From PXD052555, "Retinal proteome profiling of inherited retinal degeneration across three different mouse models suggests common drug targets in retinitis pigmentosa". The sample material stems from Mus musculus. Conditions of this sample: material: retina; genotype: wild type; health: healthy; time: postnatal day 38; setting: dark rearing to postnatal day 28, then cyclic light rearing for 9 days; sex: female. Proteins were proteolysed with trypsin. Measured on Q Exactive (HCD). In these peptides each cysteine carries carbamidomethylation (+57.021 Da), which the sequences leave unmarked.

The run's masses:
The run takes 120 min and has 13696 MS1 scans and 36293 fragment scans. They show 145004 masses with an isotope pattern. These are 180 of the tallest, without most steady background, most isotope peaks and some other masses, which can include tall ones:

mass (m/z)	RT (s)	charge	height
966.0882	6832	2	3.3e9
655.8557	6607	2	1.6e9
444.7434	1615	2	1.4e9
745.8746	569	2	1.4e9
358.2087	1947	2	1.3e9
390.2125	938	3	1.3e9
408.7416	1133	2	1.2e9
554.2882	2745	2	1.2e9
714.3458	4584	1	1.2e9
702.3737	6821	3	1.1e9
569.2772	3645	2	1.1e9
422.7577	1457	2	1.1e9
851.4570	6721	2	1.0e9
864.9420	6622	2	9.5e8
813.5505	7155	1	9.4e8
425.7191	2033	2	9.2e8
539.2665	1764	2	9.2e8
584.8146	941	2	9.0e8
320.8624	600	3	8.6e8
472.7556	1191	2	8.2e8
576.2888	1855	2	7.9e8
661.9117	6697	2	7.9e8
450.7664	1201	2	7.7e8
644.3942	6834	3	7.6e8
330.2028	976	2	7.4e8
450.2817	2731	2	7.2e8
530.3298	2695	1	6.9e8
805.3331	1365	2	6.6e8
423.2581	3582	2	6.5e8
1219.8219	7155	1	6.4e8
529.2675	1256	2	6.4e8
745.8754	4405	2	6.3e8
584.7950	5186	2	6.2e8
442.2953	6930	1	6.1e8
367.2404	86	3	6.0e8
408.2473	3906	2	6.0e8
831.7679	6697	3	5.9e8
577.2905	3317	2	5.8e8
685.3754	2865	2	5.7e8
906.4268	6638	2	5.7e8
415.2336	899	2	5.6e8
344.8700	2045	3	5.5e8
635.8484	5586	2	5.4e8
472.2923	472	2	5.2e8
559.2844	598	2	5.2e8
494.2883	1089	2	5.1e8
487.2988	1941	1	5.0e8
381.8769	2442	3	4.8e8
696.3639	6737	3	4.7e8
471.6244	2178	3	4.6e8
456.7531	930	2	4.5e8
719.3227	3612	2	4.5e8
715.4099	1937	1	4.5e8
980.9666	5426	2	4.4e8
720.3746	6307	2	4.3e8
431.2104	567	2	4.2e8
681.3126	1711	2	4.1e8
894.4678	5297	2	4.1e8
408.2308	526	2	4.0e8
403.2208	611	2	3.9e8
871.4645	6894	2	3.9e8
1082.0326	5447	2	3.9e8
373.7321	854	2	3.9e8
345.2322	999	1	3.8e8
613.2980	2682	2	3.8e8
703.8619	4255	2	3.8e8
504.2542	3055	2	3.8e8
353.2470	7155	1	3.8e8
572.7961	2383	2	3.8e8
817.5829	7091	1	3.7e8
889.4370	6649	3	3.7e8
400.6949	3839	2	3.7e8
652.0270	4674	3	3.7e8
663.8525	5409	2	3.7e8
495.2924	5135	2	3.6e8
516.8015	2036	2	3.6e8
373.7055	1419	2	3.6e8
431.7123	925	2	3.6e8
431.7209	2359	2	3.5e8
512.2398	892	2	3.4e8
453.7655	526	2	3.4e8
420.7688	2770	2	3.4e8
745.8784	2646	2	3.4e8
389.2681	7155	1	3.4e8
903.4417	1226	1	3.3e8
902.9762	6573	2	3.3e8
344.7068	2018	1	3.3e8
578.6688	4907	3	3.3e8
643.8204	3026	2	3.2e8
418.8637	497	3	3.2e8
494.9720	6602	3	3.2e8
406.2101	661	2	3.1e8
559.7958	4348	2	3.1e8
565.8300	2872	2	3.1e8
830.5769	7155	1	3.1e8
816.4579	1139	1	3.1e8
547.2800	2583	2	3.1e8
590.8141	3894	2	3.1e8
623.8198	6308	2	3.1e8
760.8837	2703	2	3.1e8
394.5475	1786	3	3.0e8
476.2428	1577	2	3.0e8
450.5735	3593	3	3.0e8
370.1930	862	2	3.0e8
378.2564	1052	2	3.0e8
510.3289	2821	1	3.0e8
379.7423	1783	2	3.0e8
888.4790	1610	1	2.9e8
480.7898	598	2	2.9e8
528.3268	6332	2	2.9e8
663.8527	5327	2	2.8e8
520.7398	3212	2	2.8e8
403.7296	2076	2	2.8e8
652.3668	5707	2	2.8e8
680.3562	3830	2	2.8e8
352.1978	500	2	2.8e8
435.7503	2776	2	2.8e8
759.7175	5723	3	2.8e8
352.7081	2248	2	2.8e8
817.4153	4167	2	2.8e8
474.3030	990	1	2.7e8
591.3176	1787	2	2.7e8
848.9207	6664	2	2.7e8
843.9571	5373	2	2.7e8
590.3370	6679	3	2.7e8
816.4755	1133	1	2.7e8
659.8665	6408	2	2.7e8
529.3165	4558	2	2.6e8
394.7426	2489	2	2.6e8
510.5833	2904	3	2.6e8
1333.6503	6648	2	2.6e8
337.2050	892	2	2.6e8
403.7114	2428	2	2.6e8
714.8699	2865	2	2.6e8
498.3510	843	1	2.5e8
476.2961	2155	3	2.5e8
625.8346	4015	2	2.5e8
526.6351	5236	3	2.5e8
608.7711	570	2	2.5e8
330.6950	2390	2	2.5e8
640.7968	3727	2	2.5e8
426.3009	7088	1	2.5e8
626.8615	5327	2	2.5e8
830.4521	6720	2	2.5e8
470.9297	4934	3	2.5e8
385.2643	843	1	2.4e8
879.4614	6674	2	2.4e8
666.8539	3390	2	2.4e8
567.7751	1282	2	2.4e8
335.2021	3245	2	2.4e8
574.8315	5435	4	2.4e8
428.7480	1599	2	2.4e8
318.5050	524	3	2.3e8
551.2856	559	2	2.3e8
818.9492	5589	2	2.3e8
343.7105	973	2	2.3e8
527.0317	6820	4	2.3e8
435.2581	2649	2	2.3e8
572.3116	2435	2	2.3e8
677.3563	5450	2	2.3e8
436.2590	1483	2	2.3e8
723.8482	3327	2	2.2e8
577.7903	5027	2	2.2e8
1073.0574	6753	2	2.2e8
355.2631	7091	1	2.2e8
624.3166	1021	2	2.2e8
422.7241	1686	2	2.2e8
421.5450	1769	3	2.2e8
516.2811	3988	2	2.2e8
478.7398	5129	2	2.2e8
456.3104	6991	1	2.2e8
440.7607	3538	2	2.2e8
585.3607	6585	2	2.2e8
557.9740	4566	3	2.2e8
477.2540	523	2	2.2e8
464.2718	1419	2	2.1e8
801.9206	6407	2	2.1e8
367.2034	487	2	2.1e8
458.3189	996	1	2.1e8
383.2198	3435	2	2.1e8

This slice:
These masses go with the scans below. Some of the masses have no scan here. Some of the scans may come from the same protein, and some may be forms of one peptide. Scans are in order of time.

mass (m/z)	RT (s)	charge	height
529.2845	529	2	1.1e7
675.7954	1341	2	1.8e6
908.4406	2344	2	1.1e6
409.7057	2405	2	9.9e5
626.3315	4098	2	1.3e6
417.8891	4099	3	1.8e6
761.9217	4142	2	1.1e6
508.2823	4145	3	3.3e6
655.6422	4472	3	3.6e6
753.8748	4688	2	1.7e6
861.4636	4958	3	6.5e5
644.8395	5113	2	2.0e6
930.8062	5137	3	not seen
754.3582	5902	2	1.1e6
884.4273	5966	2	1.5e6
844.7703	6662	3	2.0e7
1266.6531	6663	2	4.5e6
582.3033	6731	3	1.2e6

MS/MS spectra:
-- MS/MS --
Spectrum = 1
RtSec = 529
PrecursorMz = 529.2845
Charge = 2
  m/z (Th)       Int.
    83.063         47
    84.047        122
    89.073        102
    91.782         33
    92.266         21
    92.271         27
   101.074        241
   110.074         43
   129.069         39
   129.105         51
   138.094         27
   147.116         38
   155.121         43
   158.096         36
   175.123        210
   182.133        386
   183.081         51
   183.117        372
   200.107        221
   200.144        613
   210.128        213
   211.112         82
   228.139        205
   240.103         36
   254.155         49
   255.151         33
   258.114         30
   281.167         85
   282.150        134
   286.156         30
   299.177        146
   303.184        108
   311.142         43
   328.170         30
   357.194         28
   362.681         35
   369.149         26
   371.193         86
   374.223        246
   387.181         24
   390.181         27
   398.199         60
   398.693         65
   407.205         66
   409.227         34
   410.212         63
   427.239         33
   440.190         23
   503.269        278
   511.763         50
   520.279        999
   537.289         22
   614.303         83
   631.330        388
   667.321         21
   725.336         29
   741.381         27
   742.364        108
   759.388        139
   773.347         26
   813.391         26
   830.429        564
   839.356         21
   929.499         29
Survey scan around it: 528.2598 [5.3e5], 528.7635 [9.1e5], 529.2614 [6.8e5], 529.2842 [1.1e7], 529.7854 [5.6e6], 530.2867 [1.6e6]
Peaks accounted for:
ion	m/z
y3 +ELE	390.181
y4 +L	503.269
y5 +Q	631.330
y6 +Q	759.388
y7 +A	830.429
b3 +ARA	299.177
b4 +Q	427.239
y5-NH3	614.303
y6-H2O	741.381
y6-NH3	742.364
y7-NH3	813.391
b3-H2O	281.167
b4-H2O	409.227
b4-NH3	410.212
b5-H2O	537.289
precursor-H2O++	520.279
int. QLE	371.193
Matches:
1. ARAQQLELE (confidence 85%)
Protein: Utrophin (Utrn, E9Q6R7)

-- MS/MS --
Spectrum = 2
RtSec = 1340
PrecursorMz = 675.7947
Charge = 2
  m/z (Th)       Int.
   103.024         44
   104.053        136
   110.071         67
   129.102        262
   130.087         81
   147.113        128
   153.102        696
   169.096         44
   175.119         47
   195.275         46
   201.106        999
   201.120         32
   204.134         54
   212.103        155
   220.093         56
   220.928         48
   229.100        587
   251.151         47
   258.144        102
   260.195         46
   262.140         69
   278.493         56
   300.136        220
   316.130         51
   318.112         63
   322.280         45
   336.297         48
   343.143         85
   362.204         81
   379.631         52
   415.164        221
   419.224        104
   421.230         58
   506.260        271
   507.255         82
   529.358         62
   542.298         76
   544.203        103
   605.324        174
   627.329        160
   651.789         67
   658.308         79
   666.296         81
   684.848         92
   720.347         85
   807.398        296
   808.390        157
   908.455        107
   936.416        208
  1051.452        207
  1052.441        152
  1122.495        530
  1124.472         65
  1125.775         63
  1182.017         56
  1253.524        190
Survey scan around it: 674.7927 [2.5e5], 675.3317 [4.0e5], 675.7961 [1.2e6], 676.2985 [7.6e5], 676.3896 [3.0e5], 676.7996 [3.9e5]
Peaks accounted for:
ion	m/z
y1 +K	147.113
y3 +SQ	362.204
y4 +G	419.224
y5 +S	506.260
y6 +V	605.324
y7 +D	720.347
y8 +S	807.398
y9 +E	936.416
y10 +D	1051.452
y11 +A	1122.495
y12 +M	1253.524
b2 +PM	229.100
b3 +A	300.136
b4 +D	415.164
b5 +E	544.203
y1-H2O	129.102
y1-NH3	130.087
y2-NH3	258.144
a2	201.106
int. MAD	318.112
imm(M)	104.053
Matches:
1. PMADESDVSGSQK (confidence 99%)
Protein: Short-wave-sensitive opsin 1 (Opn1sw, P51491)

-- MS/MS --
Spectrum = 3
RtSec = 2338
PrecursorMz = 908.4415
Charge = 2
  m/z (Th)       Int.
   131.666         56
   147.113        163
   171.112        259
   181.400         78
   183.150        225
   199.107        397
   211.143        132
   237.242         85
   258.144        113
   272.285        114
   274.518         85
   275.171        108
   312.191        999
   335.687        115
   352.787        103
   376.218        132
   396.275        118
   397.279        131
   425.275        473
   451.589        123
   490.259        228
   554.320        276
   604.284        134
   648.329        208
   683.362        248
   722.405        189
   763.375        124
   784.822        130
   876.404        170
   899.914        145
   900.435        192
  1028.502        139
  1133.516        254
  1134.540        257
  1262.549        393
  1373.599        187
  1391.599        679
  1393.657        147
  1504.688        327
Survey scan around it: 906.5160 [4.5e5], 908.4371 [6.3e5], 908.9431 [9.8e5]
Peaks accounted for:
ion	m/z
y1 +K	147.113
y2 +Q	275.171
y3 +T	376.218
y4 +N	490.259
y6 +SA	648.329
y10	1133.516
y11 +E	1262.549
y12 +E	1391.599
y13 +I	1504.688
b2 +TP	199.107
b3 +I	312.191
b4 +I	425.275
b5 +E	554.320
b6 +E	683.362
y2-NH3	258.144
y12-H2O	1373.599
a2	171.112
a4	397.279
int. PI-CO	183.150
int. PI	211.143
Matches:
1. TPIIEEEQNNSANTQK (confidence 99%)
Protein: Oxidation resistance protein 1 (Oxr1, Q4KMM3)

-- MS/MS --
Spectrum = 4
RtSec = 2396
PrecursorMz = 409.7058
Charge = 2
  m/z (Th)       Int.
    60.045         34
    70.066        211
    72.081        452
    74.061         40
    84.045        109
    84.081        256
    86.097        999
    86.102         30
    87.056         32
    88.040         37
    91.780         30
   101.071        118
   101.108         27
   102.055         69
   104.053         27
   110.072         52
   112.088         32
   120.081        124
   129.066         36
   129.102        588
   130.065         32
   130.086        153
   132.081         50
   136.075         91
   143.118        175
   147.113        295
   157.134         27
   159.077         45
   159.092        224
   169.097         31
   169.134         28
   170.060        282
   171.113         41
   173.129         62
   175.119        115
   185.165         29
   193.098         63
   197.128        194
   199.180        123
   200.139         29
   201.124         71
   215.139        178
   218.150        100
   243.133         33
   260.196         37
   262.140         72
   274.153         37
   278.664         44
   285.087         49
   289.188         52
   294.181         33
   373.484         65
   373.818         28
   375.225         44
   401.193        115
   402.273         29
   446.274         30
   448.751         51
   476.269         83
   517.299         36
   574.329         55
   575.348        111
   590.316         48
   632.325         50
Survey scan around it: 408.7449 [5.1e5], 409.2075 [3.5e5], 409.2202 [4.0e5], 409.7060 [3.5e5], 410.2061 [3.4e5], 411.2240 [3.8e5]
Peaks accounted for:
ion	m/z
y1 +K	147.113
y2 +A	218.150
y3 +A	289.188
y4 +L	402.273
y5 +D	517.299
y6 +D	632.325
y1-H2O	129.102
y1-NH3	130.086
y2-H2O	200.139
y2-NH3	201.124
precursor-NH3++	401.193
imm(K-NH3)	84.081
imm(L/I)	86.097
imm(D)	88.040
imm(K)	101.108
imm(W)	159.092
Matches:
1. WDDLAAK (confidence 99%)
Protein: Ribosomal protein S6 kinase alpha-5 (Rps6ka5, Q8C050)

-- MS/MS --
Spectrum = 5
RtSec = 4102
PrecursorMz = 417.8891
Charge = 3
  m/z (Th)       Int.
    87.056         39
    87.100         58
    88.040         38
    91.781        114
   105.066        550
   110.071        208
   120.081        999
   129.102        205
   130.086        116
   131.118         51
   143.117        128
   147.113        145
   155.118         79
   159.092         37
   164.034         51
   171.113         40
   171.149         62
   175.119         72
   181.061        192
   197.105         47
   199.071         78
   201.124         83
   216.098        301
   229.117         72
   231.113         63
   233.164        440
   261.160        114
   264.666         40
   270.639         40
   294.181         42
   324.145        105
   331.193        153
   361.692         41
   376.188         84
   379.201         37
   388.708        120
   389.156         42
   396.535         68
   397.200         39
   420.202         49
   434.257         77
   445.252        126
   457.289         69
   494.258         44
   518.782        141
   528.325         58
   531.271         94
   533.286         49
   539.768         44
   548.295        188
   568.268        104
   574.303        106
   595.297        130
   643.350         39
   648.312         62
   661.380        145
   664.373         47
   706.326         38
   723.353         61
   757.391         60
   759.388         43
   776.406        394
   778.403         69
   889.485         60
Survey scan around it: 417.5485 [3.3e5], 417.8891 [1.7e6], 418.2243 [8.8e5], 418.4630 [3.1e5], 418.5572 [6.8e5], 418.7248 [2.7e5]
Peaks accounted for:
ion	m/z
y1 +K	147.113
y3 +MR	434.257
y4 +N	548.295
y5 +L	661.380
y5++	331.193
y6 +D	776.406
y6++	388.708
y7 +L	889.485
y7++	445.252
y8++ +F	518.782
b2 +SQ	216.098
y1-H2O	129.102
y1-NH3	130.086
y4-NH3	531.271
y6-NH3	759.388
y9-NH3++	574.303
b2-NH3	199.071
int. LD-CO	201.124
int. LD	229.117
int. FL-CO	233.164
int. FL	261.160
int. FLD	376.188
imm(N)	87.056
imm(D)	88.040
imm(F)	120.081
Matches:
1. SQFLDLNMRK (confidence 99%)
Protein: Guanine nucleotide-binding protein G(t) subunit alpha-2 (Gnat2, P50149)

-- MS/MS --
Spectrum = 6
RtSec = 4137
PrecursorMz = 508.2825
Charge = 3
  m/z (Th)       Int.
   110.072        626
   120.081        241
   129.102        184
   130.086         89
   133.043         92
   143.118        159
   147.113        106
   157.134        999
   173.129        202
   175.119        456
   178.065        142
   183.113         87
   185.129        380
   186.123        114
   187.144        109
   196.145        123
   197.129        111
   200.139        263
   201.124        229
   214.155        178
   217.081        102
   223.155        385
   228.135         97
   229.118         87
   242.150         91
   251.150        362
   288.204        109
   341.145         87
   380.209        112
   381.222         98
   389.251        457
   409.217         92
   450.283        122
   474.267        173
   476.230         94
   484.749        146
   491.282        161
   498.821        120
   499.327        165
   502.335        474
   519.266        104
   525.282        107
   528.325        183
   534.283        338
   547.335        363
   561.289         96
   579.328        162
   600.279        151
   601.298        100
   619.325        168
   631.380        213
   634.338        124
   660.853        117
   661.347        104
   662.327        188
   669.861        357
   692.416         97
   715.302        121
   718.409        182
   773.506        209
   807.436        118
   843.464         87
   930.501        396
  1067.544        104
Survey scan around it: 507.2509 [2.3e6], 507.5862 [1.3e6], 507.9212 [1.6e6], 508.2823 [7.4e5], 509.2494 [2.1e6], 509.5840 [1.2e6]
Peaks accounted for:
ion	m/z
y1 +R	175.119
y4 +GLE	474.267
y7 +QLQ	843.464
y8 +S	930.501
y9 +H	1067.544
y9++	534.283
y11++ +SI	634.338
y12++ +A	669.861
b2 +AL	185.129
b10++	525.282
y12-H2O++	660.853
y12-NH3++	661.347
a2	157.134
int. ASIH	409.217
imm(H)	110.072
Matches:
1. ALASIHSQLQGLER (confidence 99%)
Protein: Protein tweety homolog 1 (Ttyh1, Q9D3A9)
Likely co-fragmented peptide: HIFSDDSSELTIR/3 at m/z 507.25, with b2 251.150, y2 288.204, y3 389.251, y4 502.335, b5 600.279, y5 631.380, b6 715.302, y6 718.409

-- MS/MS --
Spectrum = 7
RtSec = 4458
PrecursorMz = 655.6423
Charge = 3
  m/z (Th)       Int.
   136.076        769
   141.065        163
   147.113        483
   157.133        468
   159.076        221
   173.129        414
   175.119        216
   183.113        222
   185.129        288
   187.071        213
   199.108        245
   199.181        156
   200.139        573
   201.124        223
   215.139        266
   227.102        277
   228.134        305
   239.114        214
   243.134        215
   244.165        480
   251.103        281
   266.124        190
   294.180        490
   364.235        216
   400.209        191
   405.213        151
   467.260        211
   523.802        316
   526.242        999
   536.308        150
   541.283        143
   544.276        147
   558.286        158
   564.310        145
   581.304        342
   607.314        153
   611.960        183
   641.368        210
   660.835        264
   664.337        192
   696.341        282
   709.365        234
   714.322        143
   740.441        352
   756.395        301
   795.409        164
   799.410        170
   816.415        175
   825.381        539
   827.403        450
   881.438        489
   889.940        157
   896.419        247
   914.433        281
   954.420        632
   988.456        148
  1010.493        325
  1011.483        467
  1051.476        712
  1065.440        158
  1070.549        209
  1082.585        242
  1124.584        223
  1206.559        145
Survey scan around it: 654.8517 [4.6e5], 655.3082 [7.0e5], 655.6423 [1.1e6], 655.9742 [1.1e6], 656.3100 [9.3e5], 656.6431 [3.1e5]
Peaks accounted for:
ion	m/z
y1 +K	147.113
y2 +F	294.180
y4 +LE	536.308
y5 +C	696.341
y6 +E	825.381
y7 +E	954.420
y8 +P	1051.476
y8++	526.242
b3 +IIH	364.235
b5 +QD	607.314
b6 +G	664.337
b7 +Y	827.403
b8 +S	914.433
b9 +P	1011.483
y3-H2O	405.213
b8-H2O	896.419
a2	199.181
a7	799.410
imm(Y)	136.076
Matches:
1. IIHQDGYSPEECLEFK (confidence 99%)
Protein: Guanine nucleotide-binding protein G(t) subunit alpha-2 (Gnat2, P50149)

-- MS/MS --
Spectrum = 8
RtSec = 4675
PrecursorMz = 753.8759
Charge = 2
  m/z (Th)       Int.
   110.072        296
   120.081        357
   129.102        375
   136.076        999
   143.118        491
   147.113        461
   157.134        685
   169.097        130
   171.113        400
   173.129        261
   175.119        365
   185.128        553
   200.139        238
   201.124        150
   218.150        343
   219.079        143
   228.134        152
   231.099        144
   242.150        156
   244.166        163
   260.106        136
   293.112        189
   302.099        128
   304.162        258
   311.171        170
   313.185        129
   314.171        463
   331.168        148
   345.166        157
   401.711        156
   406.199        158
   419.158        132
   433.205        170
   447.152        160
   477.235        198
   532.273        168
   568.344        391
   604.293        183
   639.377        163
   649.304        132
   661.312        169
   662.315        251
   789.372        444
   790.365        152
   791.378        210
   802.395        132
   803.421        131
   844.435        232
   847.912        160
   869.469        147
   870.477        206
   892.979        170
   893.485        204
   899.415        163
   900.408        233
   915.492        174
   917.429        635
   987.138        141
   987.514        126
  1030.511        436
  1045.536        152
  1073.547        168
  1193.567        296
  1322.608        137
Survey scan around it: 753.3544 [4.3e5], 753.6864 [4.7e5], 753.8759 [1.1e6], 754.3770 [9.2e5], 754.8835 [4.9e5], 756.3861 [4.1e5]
Peaks accounted for:
ion	m/z
y1 +R	175.119
y2 +E	304.162
y3 +E	433.205
y4 +V	532.273
y5 +E	661.312
y6 +Q	789.372
y7 +Q	917.429
y8 +L	1030.511
y9 +Y	1193.567
y10 +E	1322.608
b2 +AL	185.128
b3 +E	314.171
b4 +Y	477.235
y7-H2O	899.415
y7-NH3	900.408
a2	157.134
int. LQ	242.150
int. EY	293.112
int. LEY	406.199
imm(Y)	136.076
Matches:
1. ALEYLQQEVEER (confidence 99%)
Protein: Spliceosome associated factor 3, U4/U6 recycling protein (Sart3, Q9JLI8)

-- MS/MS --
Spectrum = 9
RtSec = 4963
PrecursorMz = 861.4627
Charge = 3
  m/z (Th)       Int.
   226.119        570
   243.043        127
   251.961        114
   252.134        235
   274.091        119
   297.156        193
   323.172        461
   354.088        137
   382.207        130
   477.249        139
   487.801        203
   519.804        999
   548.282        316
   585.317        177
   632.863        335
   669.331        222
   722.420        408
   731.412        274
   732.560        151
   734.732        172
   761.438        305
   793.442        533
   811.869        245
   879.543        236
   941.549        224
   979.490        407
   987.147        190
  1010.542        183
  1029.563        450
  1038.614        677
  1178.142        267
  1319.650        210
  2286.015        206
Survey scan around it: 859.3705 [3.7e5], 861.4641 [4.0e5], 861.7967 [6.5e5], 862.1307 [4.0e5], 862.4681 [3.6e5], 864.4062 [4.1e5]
Peaks accounted for:
ion	m/z
y7	731.412
y9 +PL	941.549
y10++ +P	519.804
y17++	793.442
b9	669.331
b13-H2O	979.490
int. PGA	226.119
int. PPG	252.134
int. APGA	297.156
int. PPGA	323.172
int. PPGAPG	477.249
Matches:
1. GAAAAAAGQAGTVPPGAPGAPPLP[Oxidation]GMAIVK (confidence 25%)
2. GAAAAAAGQAGTVPPGAPGAPPLPGM[Oxidation]AIVK (confidence 5%)
These differ only in where the modification sits.
Protein: Transcription intermediary factor 1-beta (Trim28, Q62318), if the peptide is right

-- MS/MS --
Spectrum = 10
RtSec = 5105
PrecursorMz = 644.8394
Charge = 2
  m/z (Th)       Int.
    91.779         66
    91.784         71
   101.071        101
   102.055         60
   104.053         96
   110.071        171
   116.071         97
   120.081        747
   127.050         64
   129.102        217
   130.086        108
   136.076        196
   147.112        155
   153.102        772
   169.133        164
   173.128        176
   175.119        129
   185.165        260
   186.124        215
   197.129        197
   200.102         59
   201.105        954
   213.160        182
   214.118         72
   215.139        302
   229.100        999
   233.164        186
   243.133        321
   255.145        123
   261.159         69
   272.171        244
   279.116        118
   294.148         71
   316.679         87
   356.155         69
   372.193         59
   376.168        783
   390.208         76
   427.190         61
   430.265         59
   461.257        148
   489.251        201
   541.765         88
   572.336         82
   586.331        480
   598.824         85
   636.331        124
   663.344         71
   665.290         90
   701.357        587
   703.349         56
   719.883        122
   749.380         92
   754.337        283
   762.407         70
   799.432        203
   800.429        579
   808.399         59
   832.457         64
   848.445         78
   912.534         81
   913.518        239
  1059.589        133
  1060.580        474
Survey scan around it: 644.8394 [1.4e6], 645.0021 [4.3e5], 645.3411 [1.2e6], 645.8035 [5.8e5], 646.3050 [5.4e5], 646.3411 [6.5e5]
Peaks accounted for:
ion	m/z
y1 +K	147.112
y2 +N	261.159
y5 +HRM[Oxidation]	701.357
y6 +V	800.429
y7 +I	913.518
b3 +KSC	376.168
b4 +I	489.251
y1-H2O	129.102
y1-NH3	130.086
a4	461.257
precursor-NH3++	636.331
imm(M)	104.053
imm(H)	110.071
Matches:
1. KSCIVHRM[Oxidation]NK (confidence 90%)
Protein: Gastrokine-1 (Gkn1, Q9CR36)

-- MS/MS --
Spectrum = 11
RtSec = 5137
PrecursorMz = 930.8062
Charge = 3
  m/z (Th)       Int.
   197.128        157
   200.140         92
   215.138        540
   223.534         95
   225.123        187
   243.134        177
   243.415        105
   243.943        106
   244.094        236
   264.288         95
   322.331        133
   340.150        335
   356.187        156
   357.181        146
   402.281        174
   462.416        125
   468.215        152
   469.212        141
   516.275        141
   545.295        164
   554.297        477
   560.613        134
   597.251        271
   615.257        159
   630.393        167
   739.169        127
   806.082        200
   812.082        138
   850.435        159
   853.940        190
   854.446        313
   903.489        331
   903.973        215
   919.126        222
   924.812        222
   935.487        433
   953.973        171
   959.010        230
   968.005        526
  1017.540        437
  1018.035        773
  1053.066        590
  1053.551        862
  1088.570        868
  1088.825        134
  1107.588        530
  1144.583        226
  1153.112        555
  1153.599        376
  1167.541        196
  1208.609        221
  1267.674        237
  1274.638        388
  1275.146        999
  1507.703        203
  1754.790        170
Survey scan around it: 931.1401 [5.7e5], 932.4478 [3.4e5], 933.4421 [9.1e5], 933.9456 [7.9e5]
Peaks accounted for:
ion	m/z
y3 +RVK	402.281
y5 +LD	630.393
y9	1107.588
y9++	554.297
y14++	853.940
y15++ +V	903.489
y16++ +E	968.005
y17++ +V	1017.540
y18++ +A	1053.066
y19++ +A	1088.570
y22++ +DQE	1274.638
b2 +EI	243.134
b5 +DQE	615.257
y9-H2O++	545.295
y16-H2O++	959.010
y20-NH3++	1144.583
y21-NH3++	1208.609
b2-H2O	225.123
b3-H2O	340.150
b4-H2O	468.215
b5-H2O	597.251
a2	215.138
precursor-H2O+++	924.812
int. DQ	244.094
y14++ 13C	854.446
y17++ 13C	1018.035
y22++ 13C	1275.146
Matches:
1. EIDQEAAVEVSQLRDPQHDLDRVK (confidence 90%)
Protein: Cytochrome b-c1 complex subunit Rieske, mitochondrial (Uqcrfs1, Q9CR68)

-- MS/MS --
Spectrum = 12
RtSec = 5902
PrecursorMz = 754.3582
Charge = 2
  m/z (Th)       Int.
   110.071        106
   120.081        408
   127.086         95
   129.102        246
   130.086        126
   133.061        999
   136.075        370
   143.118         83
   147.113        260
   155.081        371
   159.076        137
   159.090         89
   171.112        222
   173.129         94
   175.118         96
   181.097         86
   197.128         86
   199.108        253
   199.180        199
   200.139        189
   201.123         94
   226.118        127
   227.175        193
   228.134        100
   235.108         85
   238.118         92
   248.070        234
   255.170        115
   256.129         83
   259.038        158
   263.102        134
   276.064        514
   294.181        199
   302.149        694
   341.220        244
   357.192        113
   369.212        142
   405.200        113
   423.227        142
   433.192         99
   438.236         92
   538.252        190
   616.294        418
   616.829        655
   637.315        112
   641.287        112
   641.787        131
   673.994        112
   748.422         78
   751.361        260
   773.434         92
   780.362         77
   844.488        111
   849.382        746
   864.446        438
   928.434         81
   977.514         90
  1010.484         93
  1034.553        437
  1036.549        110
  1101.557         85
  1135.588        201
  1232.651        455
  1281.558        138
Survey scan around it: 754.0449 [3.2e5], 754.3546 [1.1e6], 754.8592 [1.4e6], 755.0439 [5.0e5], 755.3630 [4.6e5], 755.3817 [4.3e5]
Peaks accounted for:
ion	m/z
y1 +K	147.113
y2 +F	294.181
y3 +E	423.227
y4 +D	538.252
y5 +V	637.315
y6 +N	751.361
y7 +L	864.446
y9 +GI	1034.553
y10 +T	1135.588
y11 +P	1232.651
y11++	616.829
b2 +DC	276.064
y1-H2O	129.102
y1-NH3	130.086
a2	248.070
int. PTG-H2O	238.118
int. PTG	256.129
int. ILN	341.220
int. PTGI	369.212
imm(F)	120.081
Matches:
1. DCPTGILNVDEFK (confidence 99%)
Protein: Neuron-specific calcium-binding protein hippocalcin (Hpca, P84075)

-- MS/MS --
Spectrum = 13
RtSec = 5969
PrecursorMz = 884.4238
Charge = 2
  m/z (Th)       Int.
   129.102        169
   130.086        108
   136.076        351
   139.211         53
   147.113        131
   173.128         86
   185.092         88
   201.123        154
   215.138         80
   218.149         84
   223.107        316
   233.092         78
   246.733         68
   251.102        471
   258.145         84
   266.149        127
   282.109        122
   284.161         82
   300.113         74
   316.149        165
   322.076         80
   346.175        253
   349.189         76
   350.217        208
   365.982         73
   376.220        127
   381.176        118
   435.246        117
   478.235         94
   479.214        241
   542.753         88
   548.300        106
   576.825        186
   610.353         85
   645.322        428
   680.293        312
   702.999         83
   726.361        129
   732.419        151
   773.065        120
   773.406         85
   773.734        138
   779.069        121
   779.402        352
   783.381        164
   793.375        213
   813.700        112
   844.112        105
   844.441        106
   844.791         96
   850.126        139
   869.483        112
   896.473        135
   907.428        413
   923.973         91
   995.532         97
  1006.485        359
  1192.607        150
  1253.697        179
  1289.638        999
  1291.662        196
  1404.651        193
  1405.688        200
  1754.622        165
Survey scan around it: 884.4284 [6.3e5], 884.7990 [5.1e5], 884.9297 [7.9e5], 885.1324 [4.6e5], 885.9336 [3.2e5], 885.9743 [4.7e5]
Peaks accounted for:
ion	m/z
y1 +K	147.113
y2 +A	218.149
y3 +M	349.189
y4 +E	478.235
y6 +SD	680.293
y7 +I	793.375
y9 +VN	1006.485
y12 +PSV	1289.638
y12++	645.322
b2 +YS	251.102
b4 +ID	479.214
y1-H2O	129.102
y1-NH3	130.086
y2-NH3	201.123
b2-H2O	233.092
b3-H2O	346.175
a2	223.107
int. PS	185.092
int. PSV-H2O	266.149
int. PSV	284.161
int. SID	316.149
int. PSVVNI	610.353
imm(Y)	136.076
Matches:
1. YSIDPSVVNISDEMAK (confidence 99%)
Protein: Anion exchange protein (Slc4a7, J9RV59)

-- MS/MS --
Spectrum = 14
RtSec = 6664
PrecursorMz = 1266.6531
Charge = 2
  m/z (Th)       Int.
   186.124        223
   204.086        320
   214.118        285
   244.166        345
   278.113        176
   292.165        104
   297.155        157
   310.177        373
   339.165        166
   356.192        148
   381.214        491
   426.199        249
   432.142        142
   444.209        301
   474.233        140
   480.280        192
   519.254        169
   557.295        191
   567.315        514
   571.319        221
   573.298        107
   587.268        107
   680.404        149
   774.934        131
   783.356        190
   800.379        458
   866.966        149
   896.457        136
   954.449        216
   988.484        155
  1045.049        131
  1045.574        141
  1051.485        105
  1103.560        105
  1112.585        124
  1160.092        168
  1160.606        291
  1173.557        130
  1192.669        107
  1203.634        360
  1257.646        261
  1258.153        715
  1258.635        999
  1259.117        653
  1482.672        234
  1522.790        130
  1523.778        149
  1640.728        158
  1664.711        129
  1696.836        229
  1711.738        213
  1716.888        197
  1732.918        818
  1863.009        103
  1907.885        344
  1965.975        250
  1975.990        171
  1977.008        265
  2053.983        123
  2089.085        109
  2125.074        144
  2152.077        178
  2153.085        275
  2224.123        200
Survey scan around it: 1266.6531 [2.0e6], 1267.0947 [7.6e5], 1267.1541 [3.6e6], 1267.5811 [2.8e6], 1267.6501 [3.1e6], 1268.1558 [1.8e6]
Peaks accounted for:
ion	m/z
y2 +YK	310.177
y3 +A	381.214
y4 +V	480.280
y5 +S	567.315
y6 +L	680.404
y10	1192.669
y13 +SNE	1522.790
y15 +PL	1732.918
y15++	866.966
y17 +NE	1975.990
y18 +L	2089.085
y18++	1045.049
y20++ +TE	1160.092
b2 +NV	214.118
b4 +TE	444.209
b5 +L	557.295
b7 +NE	800.379
b17	1965.975
b19 +SV	2152.077
y2-H2O	292.165
b3-H2O	297.155
b4-H2O	426.199
b7-NH3	783.356
b20-NH3++	1103.560
a2	186.124
precursor-H2O++	1257.646
precursor-NH3++	1258.153
y17 13C	1977.008
b19 13C	2153.085
Matches:
1. NVTELNEPLSNEERNLLSVAYK (confidence 99%)
Protein: 14-3-3 protein gamma (Ywhag, P61982)

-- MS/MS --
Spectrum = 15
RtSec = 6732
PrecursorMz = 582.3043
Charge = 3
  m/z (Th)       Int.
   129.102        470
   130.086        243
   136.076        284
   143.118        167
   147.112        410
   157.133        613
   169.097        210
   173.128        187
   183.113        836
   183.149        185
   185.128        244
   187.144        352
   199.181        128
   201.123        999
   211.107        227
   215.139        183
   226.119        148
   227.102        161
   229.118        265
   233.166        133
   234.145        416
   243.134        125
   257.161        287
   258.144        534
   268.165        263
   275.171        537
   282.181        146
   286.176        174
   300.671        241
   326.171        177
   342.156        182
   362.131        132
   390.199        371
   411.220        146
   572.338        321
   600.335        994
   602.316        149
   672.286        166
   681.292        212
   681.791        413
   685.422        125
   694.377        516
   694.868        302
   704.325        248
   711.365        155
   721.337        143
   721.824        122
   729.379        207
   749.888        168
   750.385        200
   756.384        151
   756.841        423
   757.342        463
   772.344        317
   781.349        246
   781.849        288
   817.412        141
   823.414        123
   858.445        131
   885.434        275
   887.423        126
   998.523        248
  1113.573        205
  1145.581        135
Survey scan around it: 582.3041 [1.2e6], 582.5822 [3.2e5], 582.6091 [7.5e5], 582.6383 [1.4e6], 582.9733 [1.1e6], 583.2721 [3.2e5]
Peaks accounted for:
ion	m/z
y1 +K	147.112
y2 +Q	275.171
y3 +D	390.199
y5 +PI	600.335
y5++	300.671
y6 +E	729.379
y12++	694.377
b2 +EV	229.118
b10	1145.581
y1-H2O	129.102
y1-NH3	130.086
y2-H2O	257.161
y2-NH3	258.144
y6-H2O	711.365
y13-H2O++	749.888
y13-NH3++	750.385
b2-H2O	211.107
b7-H2O	772.344
b8-H2O	885.434
b9-H2O	998.523
a2	201.123
int. PAL	282.181
int. VEP	326.171
Matches:
1. EVEPALELLEPIDQK with a sodium ion in place of a proton (+21.982 Da); the site is not settled (confidence 90%)
Protein: Rab GDP dissociation inhibitor alpha (Gdi1, P50396)

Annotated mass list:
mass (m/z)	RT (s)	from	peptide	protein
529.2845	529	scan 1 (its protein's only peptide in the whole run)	ARAQQLELE	Utrn (rests on one peptide)
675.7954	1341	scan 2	PMADESDVSGSQK	Opn1sw
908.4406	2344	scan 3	TPIIEEEQNNSANTQK	Oxr1
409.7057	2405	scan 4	WDDLAAK	Rps6ka5
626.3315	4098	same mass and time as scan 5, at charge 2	SQFLDLNMRK	Gnat2
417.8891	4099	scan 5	SQFLDLNMRK	Gnat2
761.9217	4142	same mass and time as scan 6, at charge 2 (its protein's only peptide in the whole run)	ALASIHSQLQGLER	Ttyh1 (rests on one peptide)
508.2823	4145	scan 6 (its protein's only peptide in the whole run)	ALASIHSQLQGLER	Ttyh1 (rests on one peptide)
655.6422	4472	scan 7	IIHQDGYSPEECLEFK	Gnat2
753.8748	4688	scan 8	ALEYLQQEVEER	Sart3
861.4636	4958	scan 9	GAAAAAAGQAGTVPPGAPGAPPLP[Oxidation]GMAIVK (only a guess)	Trim28, if the peptide is right
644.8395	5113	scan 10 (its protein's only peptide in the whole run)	KSCIVHRM[Oxidation]NK	Gkn1 (rests on one peptide)
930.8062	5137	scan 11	EIDQEAAVEVSQLRDPQHDLDRVK	Uqcrfs1
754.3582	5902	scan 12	DCPTGILNVDEFK	Hpca
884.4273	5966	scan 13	YSIDPSVVNISDEMAK	Slc4a7
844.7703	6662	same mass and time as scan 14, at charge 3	NVTELNEPLSNEERNLLSVAYK	Ywhag
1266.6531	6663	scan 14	NVTELNEPLSNEERNLLSVAYK	Ywhag
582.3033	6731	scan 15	EVEPALELLEPIDQK, carrying a sodium ion in place of a proton (+21.982 Da) at an undetermined site	Gdi1

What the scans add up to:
- Scans 5 and 7: 2 peptides of Guanine nucleotide-binding protein G(t) subunit alpha-2 (Gnat2, P50149). These scans cover residues 55-70 and 305-314 of its 354 residues.